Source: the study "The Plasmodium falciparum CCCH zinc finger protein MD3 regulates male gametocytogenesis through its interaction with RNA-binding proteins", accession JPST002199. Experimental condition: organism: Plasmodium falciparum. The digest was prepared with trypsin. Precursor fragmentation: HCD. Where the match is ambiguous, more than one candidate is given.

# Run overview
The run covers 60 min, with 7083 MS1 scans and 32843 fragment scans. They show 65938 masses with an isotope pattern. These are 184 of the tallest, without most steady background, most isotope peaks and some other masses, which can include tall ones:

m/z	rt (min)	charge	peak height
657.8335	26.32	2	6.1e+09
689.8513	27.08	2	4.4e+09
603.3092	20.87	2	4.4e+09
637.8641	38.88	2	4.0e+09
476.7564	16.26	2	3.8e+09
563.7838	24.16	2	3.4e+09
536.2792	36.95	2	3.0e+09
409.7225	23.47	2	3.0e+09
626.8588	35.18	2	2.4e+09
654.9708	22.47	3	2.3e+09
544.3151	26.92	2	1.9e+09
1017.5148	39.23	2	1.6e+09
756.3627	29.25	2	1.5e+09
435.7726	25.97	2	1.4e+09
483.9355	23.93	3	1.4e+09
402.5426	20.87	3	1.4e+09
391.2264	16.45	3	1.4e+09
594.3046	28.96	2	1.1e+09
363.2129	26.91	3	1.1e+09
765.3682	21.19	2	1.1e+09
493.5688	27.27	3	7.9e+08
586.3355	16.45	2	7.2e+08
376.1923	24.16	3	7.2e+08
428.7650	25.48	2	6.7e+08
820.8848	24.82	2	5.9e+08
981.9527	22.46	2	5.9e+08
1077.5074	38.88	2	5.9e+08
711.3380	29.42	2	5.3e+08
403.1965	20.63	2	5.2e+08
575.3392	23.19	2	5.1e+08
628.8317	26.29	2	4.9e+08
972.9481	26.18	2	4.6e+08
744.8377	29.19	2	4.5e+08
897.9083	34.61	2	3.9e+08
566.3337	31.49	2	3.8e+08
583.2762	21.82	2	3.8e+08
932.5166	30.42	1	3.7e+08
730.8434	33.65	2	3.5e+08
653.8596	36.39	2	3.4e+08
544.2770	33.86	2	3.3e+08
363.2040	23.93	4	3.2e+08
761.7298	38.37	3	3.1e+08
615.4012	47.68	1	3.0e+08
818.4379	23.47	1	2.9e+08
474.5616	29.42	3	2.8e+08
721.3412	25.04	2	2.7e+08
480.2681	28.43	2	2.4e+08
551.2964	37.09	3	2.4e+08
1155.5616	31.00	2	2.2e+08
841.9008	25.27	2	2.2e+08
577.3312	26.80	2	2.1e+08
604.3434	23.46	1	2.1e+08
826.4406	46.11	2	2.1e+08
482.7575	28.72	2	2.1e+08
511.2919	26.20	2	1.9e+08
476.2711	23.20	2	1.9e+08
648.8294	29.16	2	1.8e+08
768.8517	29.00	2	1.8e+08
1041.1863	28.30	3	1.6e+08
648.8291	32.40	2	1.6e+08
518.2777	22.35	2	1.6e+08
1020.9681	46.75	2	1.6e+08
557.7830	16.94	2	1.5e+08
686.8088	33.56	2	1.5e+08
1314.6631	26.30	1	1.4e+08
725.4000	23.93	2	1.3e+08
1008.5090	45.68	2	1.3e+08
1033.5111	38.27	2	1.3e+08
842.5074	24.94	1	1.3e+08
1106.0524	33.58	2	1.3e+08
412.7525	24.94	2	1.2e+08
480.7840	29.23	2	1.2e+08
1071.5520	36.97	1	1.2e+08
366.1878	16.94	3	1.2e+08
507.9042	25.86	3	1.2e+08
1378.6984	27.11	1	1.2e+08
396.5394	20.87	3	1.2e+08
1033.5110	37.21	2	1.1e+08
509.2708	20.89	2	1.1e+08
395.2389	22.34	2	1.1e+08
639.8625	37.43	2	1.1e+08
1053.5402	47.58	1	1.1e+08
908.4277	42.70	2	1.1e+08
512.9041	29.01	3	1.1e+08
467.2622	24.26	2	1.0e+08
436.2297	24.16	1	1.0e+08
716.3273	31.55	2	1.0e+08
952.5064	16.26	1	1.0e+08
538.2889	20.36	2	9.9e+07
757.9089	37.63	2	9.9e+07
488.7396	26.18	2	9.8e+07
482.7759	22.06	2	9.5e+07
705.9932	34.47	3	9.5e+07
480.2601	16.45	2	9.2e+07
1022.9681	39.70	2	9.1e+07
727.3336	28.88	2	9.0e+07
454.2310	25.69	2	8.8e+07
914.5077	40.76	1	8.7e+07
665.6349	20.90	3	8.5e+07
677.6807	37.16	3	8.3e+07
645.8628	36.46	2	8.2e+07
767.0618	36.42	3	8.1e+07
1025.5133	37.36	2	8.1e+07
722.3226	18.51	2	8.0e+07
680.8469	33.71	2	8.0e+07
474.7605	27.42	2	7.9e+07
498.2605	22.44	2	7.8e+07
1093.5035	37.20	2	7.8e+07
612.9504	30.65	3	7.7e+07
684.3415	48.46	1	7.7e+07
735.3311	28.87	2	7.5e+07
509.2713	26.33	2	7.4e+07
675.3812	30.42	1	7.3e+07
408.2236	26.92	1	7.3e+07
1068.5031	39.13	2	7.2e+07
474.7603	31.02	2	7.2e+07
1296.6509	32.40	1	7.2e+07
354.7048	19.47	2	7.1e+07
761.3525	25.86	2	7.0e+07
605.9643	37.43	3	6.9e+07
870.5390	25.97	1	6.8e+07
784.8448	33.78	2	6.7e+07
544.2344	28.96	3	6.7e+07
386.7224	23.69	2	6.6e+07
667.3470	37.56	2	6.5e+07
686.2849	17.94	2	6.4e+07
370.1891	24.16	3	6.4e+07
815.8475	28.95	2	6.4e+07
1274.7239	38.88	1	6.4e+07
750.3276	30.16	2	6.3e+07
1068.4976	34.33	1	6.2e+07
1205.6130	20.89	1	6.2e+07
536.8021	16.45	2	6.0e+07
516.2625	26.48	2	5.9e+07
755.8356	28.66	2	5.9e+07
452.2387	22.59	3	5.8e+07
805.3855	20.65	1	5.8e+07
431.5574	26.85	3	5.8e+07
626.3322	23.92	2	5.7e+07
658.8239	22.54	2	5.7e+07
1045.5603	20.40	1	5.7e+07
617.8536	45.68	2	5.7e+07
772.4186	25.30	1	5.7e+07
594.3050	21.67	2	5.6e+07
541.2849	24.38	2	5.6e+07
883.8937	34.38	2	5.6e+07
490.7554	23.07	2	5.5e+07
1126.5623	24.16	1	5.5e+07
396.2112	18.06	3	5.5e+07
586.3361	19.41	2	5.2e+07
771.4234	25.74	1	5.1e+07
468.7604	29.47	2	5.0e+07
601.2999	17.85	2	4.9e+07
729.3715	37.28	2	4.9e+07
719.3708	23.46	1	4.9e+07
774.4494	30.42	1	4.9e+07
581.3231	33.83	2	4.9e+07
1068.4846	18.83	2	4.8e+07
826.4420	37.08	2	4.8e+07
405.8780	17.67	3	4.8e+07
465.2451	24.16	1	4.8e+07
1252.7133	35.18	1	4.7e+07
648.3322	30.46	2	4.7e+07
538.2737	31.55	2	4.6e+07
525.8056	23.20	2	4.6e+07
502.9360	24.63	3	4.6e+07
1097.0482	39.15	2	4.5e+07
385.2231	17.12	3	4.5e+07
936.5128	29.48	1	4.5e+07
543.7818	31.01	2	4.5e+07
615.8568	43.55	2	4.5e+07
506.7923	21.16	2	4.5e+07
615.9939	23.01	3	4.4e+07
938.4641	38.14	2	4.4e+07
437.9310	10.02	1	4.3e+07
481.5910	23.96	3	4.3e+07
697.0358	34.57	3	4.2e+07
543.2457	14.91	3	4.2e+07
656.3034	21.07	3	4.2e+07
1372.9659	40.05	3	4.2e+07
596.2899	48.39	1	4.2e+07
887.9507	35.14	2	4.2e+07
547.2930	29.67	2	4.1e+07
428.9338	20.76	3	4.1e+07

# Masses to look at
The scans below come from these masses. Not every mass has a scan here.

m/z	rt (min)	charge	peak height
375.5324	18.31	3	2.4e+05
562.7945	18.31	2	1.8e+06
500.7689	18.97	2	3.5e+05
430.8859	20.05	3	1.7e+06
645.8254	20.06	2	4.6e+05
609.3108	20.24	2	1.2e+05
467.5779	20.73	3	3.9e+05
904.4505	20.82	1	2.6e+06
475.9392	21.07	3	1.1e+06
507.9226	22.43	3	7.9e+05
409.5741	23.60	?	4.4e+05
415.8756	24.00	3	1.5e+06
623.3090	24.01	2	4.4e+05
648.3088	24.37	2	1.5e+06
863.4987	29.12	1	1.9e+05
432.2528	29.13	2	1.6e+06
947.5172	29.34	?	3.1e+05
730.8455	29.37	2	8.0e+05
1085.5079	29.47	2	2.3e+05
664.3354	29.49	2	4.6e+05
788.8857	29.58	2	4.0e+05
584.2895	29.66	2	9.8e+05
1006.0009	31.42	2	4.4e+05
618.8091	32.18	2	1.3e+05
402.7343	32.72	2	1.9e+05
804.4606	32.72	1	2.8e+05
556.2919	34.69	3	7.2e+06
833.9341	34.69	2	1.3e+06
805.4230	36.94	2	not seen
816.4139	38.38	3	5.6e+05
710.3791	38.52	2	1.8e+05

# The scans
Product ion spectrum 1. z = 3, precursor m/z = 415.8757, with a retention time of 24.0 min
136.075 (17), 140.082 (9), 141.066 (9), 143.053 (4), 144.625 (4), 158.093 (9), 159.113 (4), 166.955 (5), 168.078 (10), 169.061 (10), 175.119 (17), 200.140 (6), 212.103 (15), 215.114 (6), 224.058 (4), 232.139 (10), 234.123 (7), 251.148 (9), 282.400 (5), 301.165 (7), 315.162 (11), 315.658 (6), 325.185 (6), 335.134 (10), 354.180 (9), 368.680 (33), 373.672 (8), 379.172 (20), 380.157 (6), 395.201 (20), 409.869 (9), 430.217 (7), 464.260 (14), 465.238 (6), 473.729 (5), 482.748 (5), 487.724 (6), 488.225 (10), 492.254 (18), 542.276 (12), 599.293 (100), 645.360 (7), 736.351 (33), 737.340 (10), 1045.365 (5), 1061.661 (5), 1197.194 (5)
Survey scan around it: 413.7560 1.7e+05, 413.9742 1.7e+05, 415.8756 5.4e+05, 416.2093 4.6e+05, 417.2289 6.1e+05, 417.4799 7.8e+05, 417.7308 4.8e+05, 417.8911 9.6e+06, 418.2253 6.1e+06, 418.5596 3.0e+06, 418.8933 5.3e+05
Proposed sequence: QGPNLHGFYGR (prob. 99%)
Annotation: 175.119 (y1), 232.139 (y2), 395.201 (y3), 542.276 (y4), 599.293 (y5), 736.351 (y6), 368.680 (y6^2+), 354.180 (y9^3+), 215.114 (y2-NH3), 473.729 (y8-NH3^2+), 168.078 (b2-H2O), 169.061 (b2-NH3), 379.172 (b4-H2O), 380.157 (b4-NH3), 492.254 (b5-H2O), 315.162 (b6-H2O^2+), 315.658 (b6-NH3^2+), 158.093 (a2), 409.869 (precursor-H2O^3+), 212.103 (internal PN), 251.148 (internal LH), 325.185 (internal PNL), 136.075 (immonium Y)

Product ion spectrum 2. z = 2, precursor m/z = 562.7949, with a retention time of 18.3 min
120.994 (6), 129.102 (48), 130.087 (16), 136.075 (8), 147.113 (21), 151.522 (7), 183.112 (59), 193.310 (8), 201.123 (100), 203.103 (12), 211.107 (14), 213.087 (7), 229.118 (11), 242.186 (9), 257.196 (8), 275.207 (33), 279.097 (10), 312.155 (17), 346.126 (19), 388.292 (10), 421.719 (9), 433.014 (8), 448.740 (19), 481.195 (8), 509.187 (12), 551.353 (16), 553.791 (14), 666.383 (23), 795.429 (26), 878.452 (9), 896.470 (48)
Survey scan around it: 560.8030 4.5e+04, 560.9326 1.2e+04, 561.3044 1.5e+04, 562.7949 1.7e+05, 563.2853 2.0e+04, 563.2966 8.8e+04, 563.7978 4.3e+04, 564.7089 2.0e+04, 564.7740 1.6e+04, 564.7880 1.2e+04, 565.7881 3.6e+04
Proposed sequence: EVTEDYIKK (prob. 99%)
Annotation: 147.113 (y1), 275.207 (y2), 388.292 (y3), 551.353 (y4), 666.383 (y5), 795.429 (y6), 896.470 (y7), 448.740 (y7^2+), 229.118 (b2), 129.102 (y1-H2O), 130.087 (y1-NH3), 257.196 (y2-H2O), 878.452 (y7-H2O), 211.107 (b2-H2O), 312.155 (b3-H2O), 201.123 (a2), 553.791 (precursor-H2O^2+), 242.186 (internal IK), 279.097 (internal DY), 346.126 (internal TED), 509.187 (internal TEDY), 136.075 (immonium Y)

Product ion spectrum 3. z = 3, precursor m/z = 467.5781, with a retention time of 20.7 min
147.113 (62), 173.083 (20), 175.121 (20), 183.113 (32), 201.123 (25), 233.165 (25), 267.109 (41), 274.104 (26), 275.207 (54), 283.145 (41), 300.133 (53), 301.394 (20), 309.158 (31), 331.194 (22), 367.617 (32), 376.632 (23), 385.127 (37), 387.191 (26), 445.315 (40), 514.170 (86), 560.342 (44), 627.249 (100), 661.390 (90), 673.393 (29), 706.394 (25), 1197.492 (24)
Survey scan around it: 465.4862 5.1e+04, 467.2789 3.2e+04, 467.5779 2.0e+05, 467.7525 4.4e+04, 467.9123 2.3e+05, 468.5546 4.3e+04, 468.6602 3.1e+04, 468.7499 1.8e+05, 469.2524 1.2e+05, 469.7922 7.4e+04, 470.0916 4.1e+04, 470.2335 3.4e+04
Proposed sequence: SC(cam)HELITDGLKK (prob. 99%)
Annotation: 147.113 (y1), 275.207 (y2), 445.315 (y4), 560.342 (y5), 661.390 (y6), 331.194 (y6^2+), 385.127 (b3), 514.170 (b4), 627.249 (b5), 267.109 (internal HE), 274.104 (internal TDG)

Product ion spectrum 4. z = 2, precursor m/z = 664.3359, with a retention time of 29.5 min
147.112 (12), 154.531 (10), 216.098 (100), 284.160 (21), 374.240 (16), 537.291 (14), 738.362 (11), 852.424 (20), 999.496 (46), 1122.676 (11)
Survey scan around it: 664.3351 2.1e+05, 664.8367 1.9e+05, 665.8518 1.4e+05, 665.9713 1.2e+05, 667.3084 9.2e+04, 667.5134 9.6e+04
Proposed sequence: TNIFNNSYNIK (prob. 99%)
Annotation: 147.112 (y1), 374.240 (y3), 852.424 (y7), 999.496 (y8), 216.098 (b2)

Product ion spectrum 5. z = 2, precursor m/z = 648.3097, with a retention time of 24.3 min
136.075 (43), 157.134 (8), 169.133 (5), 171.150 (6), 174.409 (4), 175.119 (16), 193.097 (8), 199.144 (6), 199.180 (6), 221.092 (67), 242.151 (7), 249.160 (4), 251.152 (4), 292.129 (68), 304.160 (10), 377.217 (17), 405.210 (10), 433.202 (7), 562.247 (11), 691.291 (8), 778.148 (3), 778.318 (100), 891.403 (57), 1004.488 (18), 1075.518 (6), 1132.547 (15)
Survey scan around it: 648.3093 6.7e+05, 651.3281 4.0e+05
Proposed sequence: YGALISEEEER (prob. 99%)
Annotation: 175.119 (y1), 304.160 (y2), 433.202 (y3), 562.247 (y4), 691.291 (y5), 778.318 (y6), 891.403 (y7), 1004.488 (y8), 1075.518 (y9), 1132.547 (y10), 221.092 (b2), 292.129 (b3), 405.210 (b4), 193.097 (a2), 377.217 (a4), 242.151 (internal GAL), 136.075 (immonium Y)

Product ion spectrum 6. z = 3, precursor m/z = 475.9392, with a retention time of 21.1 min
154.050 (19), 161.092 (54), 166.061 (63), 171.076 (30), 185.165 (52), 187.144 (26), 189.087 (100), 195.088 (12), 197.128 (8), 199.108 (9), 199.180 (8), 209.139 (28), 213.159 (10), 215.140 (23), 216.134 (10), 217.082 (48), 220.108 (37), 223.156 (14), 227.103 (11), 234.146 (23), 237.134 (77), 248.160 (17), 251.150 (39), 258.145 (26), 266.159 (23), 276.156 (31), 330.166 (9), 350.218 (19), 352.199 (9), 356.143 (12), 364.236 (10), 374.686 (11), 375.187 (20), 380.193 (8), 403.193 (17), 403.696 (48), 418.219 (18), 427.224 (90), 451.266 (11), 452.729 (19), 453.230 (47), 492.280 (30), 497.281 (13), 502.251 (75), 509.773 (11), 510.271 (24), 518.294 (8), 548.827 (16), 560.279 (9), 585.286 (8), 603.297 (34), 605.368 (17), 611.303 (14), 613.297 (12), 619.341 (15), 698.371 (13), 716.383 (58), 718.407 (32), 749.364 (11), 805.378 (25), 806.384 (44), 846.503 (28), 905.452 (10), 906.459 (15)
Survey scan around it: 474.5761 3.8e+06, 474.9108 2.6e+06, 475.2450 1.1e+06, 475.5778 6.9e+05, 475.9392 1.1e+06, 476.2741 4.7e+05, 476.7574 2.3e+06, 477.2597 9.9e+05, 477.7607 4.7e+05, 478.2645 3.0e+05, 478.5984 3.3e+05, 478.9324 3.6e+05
Proposed sequence: SEILHKVTGNISK (prob. 99%)
Annotation: 234.146 (y2), 518.294 (y5), 619.341 (y6), 718.407 (y7), 846.503 (y8), 492.280 (y9^2+), 548.827 (y10^2+), 605.368 (y11^2+), 217.082 (b2), 330.166 (b3), 216.134 (y2-H2O), 189.087 (a2), 258.145 (internal VTG), 364.236 (internal ILH)
Looks chimeric with: VHLTPEEK, charge 2, m/z 476.76; its peaks: 237.134 (b2), 276.156 (y2), 350.218 (b3), 451.266 (b4), 502.251 (y4), 603.297 (y5), 716.383 (y6)

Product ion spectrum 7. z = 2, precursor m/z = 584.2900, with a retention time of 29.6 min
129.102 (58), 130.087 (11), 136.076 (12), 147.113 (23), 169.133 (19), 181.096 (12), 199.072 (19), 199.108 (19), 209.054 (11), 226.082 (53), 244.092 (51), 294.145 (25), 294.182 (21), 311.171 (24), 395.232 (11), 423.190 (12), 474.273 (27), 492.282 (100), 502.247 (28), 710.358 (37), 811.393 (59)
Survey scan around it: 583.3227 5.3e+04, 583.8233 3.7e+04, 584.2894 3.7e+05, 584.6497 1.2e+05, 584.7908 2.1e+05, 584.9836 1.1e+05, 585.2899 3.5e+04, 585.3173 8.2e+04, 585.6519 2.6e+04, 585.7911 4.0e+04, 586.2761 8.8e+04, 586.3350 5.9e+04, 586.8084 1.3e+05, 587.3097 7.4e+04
Proposed sequence: ENITSMPTFK (prob. 99%)
Annotation: 147.113 (y1), 294.182 (y2), 395.232 (y3), 492.282 (y4), 710.358 (y6), 811.393 (y7), 244.092 (b2), 129.102 (y1-H2O), 130.087 (y1-NH3), 474.273 (y4-H2O), 226.082 (b2-H2O), 181.096 (internal PT-H2O), 199.108 (internal PT)

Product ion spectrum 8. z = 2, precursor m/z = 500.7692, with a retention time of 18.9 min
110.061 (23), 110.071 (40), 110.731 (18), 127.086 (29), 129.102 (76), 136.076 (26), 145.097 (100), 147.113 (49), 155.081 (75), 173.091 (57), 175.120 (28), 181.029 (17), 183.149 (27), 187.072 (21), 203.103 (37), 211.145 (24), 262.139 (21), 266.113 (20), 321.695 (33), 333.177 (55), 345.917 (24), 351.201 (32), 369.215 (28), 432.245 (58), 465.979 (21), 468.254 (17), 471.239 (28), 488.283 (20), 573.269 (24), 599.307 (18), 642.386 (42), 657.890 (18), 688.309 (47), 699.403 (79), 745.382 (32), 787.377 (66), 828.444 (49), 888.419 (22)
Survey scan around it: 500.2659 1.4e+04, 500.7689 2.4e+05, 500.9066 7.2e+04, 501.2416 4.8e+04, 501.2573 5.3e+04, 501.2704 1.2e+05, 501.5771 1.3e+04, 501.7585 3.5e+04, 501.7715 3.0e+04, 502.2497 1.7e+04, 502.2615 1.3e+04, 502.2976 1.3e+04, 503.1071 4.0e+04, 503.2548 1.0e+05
Proposed sequence: ATEGPIVADK (prob. 99%)
Annotation: 147.113 (y1), 262.139 (y2), 333.177 (y3), 432.245 (y4), 642.386 (y6), 321.695 (y6^2+), 699.403 (y7), 828.444 (y8), 173.091 (b2), 129.102 (y1-H2O), 155.081 (b2-H2O), 145.097 (a2), 183.149 (internal PI-CO), 187.072 (internal EG), 211.145 (internal PI)

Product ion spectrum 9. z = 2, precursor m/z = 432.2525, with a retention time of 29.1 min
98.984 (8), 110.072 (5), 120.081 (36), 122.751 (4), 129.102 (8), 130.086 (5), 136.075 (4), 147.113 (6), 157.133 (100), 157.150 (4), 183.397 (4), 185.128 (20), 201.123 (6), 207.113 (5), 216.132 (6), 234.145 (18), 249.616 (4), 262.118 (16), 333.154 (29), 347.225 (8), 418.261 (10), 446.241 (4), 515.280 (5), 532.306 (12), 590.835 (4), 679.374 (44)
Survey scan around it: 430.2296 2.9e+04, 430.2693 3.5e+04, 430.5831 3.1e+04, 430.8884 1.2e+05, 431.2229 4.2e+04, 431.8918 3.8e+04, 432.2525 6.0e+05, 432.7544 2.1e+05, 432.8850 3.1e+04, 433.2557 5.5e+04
Proposed sequence: AIFNALSK (prob. 99%)
Annotation: 147.113 (y1), 234.145 (y2), 347.225 (y3), 418.261 (y4), 532.306 (y5), 679.374 (y6), 185.128 (b2), 446.241 (b4), 129.102 (y1-H2O), 130.086 (y1-NH3), 216.132 (y2-H2O), 201.123 (y4-NH3^2+), 515.280 (y5-NH3), 157.133 (a2), 262.118 (internal FN), 333.154 (internal FNA), 120.081 (immonium F)

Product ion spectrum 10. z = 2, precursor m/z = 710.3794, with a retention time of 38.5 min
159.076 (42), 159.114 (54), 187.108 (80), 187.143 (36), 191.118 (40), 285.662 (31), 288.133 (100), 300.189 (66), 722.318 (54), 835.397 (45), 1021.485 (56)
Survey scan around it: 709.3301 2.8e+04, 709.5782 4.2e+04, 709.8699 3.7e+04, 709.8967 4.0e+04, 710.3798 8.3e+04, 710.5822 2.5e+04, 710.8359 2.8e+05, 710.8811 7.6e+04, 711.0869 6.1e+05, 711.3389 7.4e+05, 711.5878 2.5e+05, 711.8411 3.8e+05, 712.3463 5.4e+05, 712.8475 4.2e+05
Proposed sequence: SVLVSVLSACGQEK (prob. 90%)
Annotation: 722.318 (y7), 835.397 (y8), 1021.485 (y10), 187.108 (b2), 300.189 (b3), 159.114 (a2), 159.076 (internal SA)

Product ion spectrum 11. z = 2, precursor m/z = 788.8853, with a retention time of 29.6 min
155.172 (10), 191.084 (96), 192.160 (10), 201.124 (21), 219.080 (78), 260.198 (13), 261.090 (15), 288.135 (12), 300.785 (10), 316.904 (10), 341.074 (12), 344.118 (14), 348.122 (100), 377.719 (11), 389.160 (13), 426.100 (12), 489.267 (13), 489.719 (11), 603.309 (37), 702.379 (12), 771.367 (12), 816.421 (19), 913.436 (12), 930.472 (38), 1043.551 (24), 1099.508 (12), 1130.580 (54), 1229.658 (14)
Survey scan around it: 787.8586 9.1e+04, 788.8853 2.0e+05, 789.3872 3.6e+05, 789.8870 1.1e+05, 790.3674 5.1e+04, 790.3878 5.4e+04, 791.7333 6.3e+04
Proposed sequence: SMEVSLNNVNNDIK (prob. 99%)
Annotation: 260.198 (y2), 489.267 (y4), 603.309 (y5), 702.379 (y6), 816.421 (y7), 930.472 (y8), 1043.551 (y9), 1130.580 (y10), 1229.658 (y11), 219.080 (b2), 348.122 (b3), 913.436 (y8-NH3), 191.084 (a2), 201.124 (internal SL), 261.090 (internal ME), 344.118 (internal NND)

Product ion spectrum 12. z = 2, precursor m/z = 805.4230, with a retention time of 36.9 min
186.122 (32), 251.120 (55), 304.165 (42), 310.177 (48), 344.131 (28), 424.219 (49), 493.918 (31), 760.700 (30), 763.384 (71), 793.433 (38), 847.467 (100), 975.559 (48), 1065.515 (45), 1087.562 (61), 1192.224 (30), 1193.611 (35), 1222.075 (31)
Proposed sequence: KGVFLCDPLNVNYK (prob. 90%)
Annotation: 310.177 (y2), 424.219 (y3), 847.467 (y7), 1065.515 (y9), 186.122 (b2), 763.384 (b7), 1087.562 (b10), 304.165 (internal GVF)

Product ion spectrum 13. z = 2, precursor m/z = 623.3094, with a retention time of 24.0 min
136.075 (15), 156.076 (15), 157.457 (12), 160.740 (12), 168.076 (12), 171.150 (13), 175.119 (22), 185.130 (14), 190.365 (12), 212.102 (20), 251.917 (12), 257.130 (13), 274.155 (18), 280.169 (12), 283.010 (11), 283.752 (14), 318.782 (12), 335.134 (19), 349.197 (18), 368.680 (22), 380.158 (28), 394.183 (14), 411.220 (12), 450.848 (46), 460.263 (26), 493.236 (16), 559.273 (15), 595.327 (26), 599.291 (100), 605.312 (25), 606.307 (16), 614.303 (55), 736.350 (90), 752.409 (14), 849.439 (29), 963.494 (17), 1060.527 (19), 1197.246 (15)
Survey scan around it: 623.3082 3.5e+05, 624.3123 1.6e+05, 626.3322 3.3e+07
The same neutral mass as scan 1, at another charge and at about the same time. Shared peaks include that scan's y1, y5, y6 and y6^2+.
Proposed sequence: QGPNLHGFYGR (prob. 99%)
Annotation: 175.119 (y1), 599.291 (y5), 736.350 (y6), 368.680 (y6^2+), 849.439 (y7), 1060.527 (y9), 559.273 (y10^2+), 168.076 (b2-H2O), 380.158 (b4-NH3), 493.236 (b5-NH3), 614.303 (precursor-H2O^2+), 212.102 (internal PN), 136.075 (immonium Y)

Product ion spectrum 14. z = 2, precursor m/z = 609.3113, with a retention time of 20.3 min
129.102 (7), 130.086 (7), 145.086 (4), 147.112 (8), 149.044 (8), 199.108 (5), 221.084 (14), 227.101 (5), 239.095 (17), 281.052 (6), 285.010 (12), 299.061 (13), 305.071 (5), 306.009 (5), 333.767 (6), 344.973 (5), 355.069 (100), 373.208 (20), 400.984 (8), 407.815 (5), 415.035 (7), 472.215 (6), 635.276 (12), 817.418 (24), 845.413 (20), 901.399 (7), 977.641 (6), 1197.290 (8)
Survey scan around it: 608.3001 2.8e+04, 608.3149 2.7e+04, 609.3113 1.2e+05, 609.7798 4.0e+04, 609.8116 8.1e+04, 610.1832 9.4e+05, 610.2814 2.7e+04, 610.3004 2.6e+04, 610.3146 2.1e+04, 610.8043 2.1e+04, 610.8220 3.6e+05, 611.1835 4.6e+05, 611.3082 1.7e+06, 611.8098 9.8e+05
Proposed sequence: not identified

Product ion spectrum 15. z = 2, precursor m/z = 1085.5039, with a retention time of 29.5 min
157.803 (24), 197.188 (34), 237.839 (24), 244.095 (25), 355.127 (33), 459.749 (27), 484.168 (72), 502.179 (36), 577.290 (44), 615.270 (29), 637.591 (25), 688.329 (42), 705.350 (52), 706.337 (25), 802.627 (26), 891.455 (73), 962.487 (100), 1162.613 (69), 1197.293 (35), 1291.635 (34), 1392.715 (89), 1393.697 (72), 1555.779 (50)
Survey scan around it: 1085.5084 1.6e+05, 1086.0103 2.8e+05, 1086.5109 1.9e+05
Proposed sequence: EEQDLYTESIASVQSNTQK (prob. 90%)
Annotation: 577.290 (y5), 705.350 (y6), 891.455 (y8), 962.487 (y9), 1162.613 (y11), 1291.635 (y12), 1392.715 (y13), 1555.779 (y14), 502.179 (b4), 615.270 (b5), 688.329 (y6-NH3), 484.168 (b4-H2O), 244.095 (internal QD)

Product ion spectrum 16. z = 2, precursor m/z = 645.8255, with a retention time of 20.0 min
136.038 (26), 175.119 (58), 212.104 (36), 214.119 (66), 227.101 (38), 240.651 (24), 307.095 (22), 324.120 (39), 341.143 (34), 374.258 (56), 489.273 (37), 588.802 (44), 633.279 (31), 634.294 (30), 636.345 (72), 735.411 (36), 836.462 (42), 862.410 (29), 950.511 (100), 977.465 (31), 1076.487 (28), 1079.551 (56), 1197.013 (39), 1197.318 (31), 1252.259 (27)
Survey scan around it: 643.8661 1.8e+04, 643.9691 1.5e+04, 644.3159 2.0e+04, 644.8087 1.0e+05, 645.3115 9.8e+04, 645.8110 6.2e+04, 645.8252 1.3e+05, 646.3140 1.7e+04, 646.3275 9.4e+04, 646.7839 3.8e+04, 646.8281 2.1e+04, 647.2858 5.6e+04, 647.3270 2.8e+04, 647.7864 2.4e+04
Proposed sequence: NPENTVFDAKR (prob. 99%)
Annotation: 175.119 (y1), 374.258 (y3), 489.273 (y4), 636.345 (y5), 735.411 (y6), 836.462 (y7), 950.511 (y8), 1079.551 (y9), 588.802 (y10^2+), 212.104 (b2), 341.143 (b3), 324.120 (b3-NH3), 227.101 (internal PE)

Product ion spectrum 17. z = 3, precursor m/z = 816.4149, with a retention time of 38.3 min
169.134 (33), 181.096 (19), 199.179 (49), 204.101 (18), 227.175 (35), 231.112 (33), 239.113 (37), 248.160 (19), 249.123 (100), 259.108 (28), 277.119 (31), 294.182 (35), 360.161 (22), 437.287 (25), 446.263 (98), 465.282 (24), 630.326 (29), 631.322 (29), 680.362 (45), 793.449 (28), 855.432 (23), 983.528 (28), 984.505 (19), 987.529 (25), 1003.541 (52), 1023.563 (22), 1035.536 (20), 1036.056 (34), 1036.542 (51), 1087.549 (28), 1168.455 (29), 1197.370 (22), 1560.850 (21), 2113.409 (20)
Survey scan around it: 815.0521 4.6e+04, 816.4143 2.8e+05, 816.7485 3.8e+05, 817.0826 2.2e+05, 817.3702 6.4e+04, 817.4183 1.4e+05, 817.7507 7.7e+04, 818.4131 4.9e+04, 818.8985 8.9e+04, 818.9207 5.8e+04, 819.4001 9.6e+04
Proposed sequence: not identified

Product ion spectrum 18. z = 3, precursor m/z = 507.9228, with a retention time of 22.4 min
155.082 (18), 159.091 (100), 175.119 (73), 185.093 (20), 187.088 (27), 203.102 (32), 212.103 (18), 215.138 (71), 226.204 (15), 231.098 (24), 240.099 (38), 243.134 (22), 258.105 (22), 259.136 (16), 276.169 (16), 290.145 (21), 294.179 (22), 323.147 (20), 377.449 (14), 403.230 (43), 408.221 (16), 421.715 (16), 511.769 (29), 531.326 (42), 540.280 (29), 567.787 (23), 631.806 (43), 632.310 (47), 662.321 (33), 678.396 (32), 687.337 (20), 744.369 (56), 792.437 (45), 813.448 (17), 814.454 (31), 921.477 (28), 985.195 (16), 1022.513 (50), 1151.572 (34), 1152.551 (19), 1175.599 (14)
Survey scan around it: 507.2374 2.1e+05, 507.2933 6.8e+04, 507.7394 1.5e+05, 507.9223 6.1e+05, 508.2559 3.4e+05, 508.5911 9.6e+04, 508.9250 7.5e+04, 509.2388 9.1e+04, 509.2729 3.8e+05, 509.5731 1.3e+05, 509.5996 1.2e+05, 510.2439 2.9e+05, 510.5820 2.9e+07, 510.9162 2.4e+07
Proposed sequence: IEQETENFKIDR (prob. 99%)
Annotation: 175.119 (y1), 290.145 (y2), 403.230 (y3), 531.326 (y4), 678.396 (y5), 792.437 (y6), 921.477 (y7), 1022.513 (y8), 511.769 (y8^2+), 1151.572 (y9), 243.134 (b2), 631.806 (y10-NH3^2+), 215.138 (a2), 203.102 (internal ET-CO), 231.098 (internal ET), 276.169 (internal FK), 632.310 (y10-NH3^2+ isotope)

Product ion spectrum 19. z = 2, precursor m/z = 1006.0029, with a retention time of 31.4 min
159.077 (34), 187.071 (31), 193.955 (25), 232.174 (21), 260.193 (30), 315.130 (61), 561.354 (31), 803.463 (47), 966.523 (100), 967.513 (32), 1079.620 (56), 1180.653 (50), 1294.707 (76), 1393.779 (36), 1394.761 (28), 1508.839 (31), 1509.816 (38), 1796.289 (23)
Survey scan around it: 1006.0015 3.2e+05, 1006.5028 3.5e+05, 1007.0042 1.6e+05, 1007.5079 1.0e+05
Proposed sequence: GEQTSDVNTLYNQSTILK (prob. 99%)
Annotation: 260.193 (y2), 561.354 (y5), 803.463 (y7), 966.523 (y8), 1079.620 (y9), 1180.653 (y10), 1294.707 (y11), 1393.779 (y12), 187.071 (b2), 315.130 (b3), 159.077 (a2)

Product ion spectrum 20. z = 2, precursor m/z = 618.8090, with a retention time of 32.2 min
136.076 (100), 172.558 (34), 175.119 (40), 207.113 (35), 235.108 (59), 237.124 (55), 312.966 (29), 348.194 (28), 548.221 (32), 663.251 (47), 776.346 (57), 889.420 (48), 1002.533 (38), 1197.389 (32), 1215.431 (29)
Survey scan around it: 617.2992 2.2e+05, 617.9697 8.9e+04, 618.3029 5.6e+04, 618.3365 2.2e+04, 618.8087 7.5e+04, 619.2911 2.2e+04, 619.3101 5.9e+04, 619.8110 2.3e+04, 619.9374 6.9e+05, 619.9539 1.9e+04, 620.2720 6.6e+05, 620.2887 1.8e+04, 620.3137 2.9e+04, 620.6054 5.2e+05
Proposed sequence: YALLLDDEER (prob. 99%)
Annotation: 175.119 (y1), 548.221 (y4), 663.251 (y5), 776.346 (y6), 889.420 (y7), 235.108 (b2), 348.194 (b3), 207.113 (a2), 136.076 (immonium Y)

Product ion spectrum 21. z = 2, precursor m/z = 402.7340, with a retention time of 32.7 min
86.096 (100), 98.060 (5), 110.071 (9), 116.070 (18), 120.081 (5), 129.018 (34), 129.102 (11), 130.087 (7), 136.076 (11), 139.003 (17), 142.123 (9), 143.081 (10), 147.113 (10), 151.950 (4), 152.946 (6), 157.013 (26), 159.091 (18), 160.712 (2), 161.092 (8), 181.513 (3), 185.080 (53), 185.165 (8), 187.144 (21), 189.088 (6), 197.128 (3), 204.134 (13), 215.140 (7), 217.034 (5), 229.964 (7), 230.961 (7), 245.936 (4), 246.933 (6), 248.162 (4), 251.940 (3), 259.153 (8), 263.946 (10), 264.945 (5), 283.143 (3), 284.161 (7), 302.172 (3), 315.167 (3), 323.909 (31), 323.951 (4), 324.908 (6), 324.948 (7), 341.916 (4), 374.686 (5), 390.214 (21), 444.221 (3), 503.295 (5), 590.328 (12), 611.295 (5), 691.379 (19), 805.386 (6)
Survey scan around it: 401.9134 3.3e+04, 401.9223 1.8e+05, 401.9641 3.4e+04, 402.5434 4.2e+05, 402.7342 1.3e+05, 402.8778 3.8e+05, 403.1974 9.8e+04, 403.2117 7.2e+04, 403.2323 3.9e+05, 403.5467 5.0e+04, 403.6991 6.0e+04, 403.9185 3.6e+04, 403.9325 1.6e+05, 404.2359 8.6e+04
Proposed sequence: ITSLWGK (prob. 99%)
Annotation: 147.113 (y1), 204.134 (y2), 390.214 (y3), 503.295 (y4), 590.328 (y5), 691.379 (y6), 215.140 (b2), 302.172 (b3), 129.102 (y1-H2O), 130.087 (y1-NH3), 197.128 (b2-H2O), 284.161 (b3-H2O), 187.144 (a2), 86.096 (immonium L/I), 159.091 (immonium W)

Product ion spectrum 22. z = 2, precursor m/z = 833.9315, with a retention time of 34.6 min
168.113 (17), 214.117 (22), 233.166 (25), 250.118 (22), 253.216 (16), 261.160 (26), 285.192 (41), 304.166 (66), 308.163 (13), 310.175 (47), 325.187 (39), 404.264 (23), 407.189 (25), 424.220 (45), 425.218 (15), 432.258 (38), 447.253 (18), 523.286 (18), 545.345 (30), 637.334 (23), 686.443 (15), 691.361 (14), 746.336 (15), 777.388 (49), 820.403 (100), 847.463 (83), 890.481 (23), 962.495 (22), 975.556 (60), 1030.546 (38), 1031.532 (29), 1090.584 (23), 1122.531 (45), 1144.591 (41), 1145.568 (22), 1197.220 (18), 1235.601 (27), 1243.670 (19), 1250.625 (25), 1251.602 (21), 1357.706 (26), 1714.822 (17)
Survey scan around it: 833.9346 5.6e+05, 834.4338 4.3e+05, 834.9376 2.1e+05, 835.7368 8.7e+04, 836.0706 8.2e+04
Against scan 12, the neutral mass is about 57.02 Da heavier. Recurring here: scan 12's y2, y3 and y7. Moved by the same mass: that scan's b7 to 820.403, b10 to 1144.591, y9 to 1122.531.
Proposed sequence: KGVFLC(cam)DPLNVNYK (prob. 99%)
Annotation: 310.175 (y2), 424.220 (y3), 523.286 (y4), 637.334 (y5), 847.463 (y7), 962.495 (y8), 1122.531 (y9), 1235.601 (y10), 285.192 (b3), 432.258 (b4), 545.345 (b5), 820.403 (b7), 1030.546 (b9), 1144.591 (b10), 1243.670 (b11), 1357.706 (b12), 407.189 (y3-NH3), 168.113 (b2-H2O), 404.264 (a4), 233.166 (internal FL-CO), 261.160 (internal FL), 304.166 (internal GVF), 325.187 (internal PLN)

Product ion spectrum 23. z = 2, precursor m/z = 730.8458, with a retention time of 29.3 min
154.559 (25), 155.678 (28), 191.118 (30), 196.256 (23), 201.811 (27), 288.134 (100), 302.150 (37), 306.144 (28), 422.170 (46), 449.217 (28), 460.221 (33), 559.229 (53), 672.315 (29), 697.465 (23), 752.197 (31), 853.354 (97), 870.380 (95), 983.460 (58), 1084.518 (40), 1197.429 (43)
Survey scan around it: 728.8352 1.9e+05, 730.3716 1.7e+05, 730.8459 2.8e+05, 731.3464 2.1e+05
Proposed sequence: GTFATLS(-h2o)ELHC(cam)DK (prob. 55%); else GTFATLSE(-h2o)LHC(cam)DK (prob. 35%)
Localization is not certain.
Annotation under the best match: 422.170 (y3), 559.229 (y4), 672.315 (y5), 870.380 (y7), 983.460 (y8), 1084.518 (y9), 306.144 (b3), 853.354 (y7-NH3), 288.134 (b3-H2O), 460.221 (b5-H2O), 449.217 (internal S(-h2o)ELH)

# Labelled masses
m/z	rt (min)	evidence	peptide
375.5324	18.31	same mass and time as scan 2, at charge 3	EVTEDYIKK
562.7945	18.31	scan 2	EVTEDYIKK
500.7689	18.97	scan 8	ATEGPIVADK
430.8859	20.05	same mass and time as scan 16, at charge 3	NPENTVFDAKR
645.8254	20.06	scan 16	NPENTVFDAKR
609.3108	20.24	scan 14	unknown
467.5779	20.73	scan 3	SC(cam)HELITDGLKK
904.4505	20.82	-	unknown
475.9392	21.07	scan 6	SEILHKVTGNISK
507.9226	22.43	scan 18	IEQETENFKIDR
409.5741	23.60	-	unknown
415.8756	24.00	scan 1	QGPNLHGFYGR
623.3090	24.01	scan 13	QGPNLHGFYGR
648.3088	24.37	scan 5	YGALISEEEER
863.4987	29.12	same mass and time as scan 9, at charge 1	AIFNALSK
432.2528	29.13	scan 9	AIFNALSK
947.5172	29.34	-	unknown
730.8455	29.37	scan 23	GTFATLS(-h2o)ELHC(cam)DK (site uncertain)
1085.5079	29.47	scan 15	EEQDLYTESIASVQSNTQK
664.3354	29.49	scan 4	TNIFNNSYNIK
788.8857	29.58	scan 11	SMEVSLNNVNNDIK
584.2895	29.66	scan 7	ENITSMPTFK
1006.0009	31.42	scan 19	GEQTSDVNTLYNQSTILK
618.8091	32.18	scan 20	YALLLDDEER
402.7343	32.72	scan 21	ITSLWGK
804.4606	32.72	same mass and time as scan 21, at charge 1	ITSLWGK
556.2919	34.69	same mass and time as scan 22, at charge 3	KGVFLC(cam)DPLNVNYK
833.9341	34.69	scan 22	KGVFLC(cam)DPLNVNYK
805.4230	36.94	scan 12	KGVFLCDPLNVNYK
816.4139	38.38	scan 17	unknown
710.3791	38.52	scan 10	SVLVSVLSACGQEK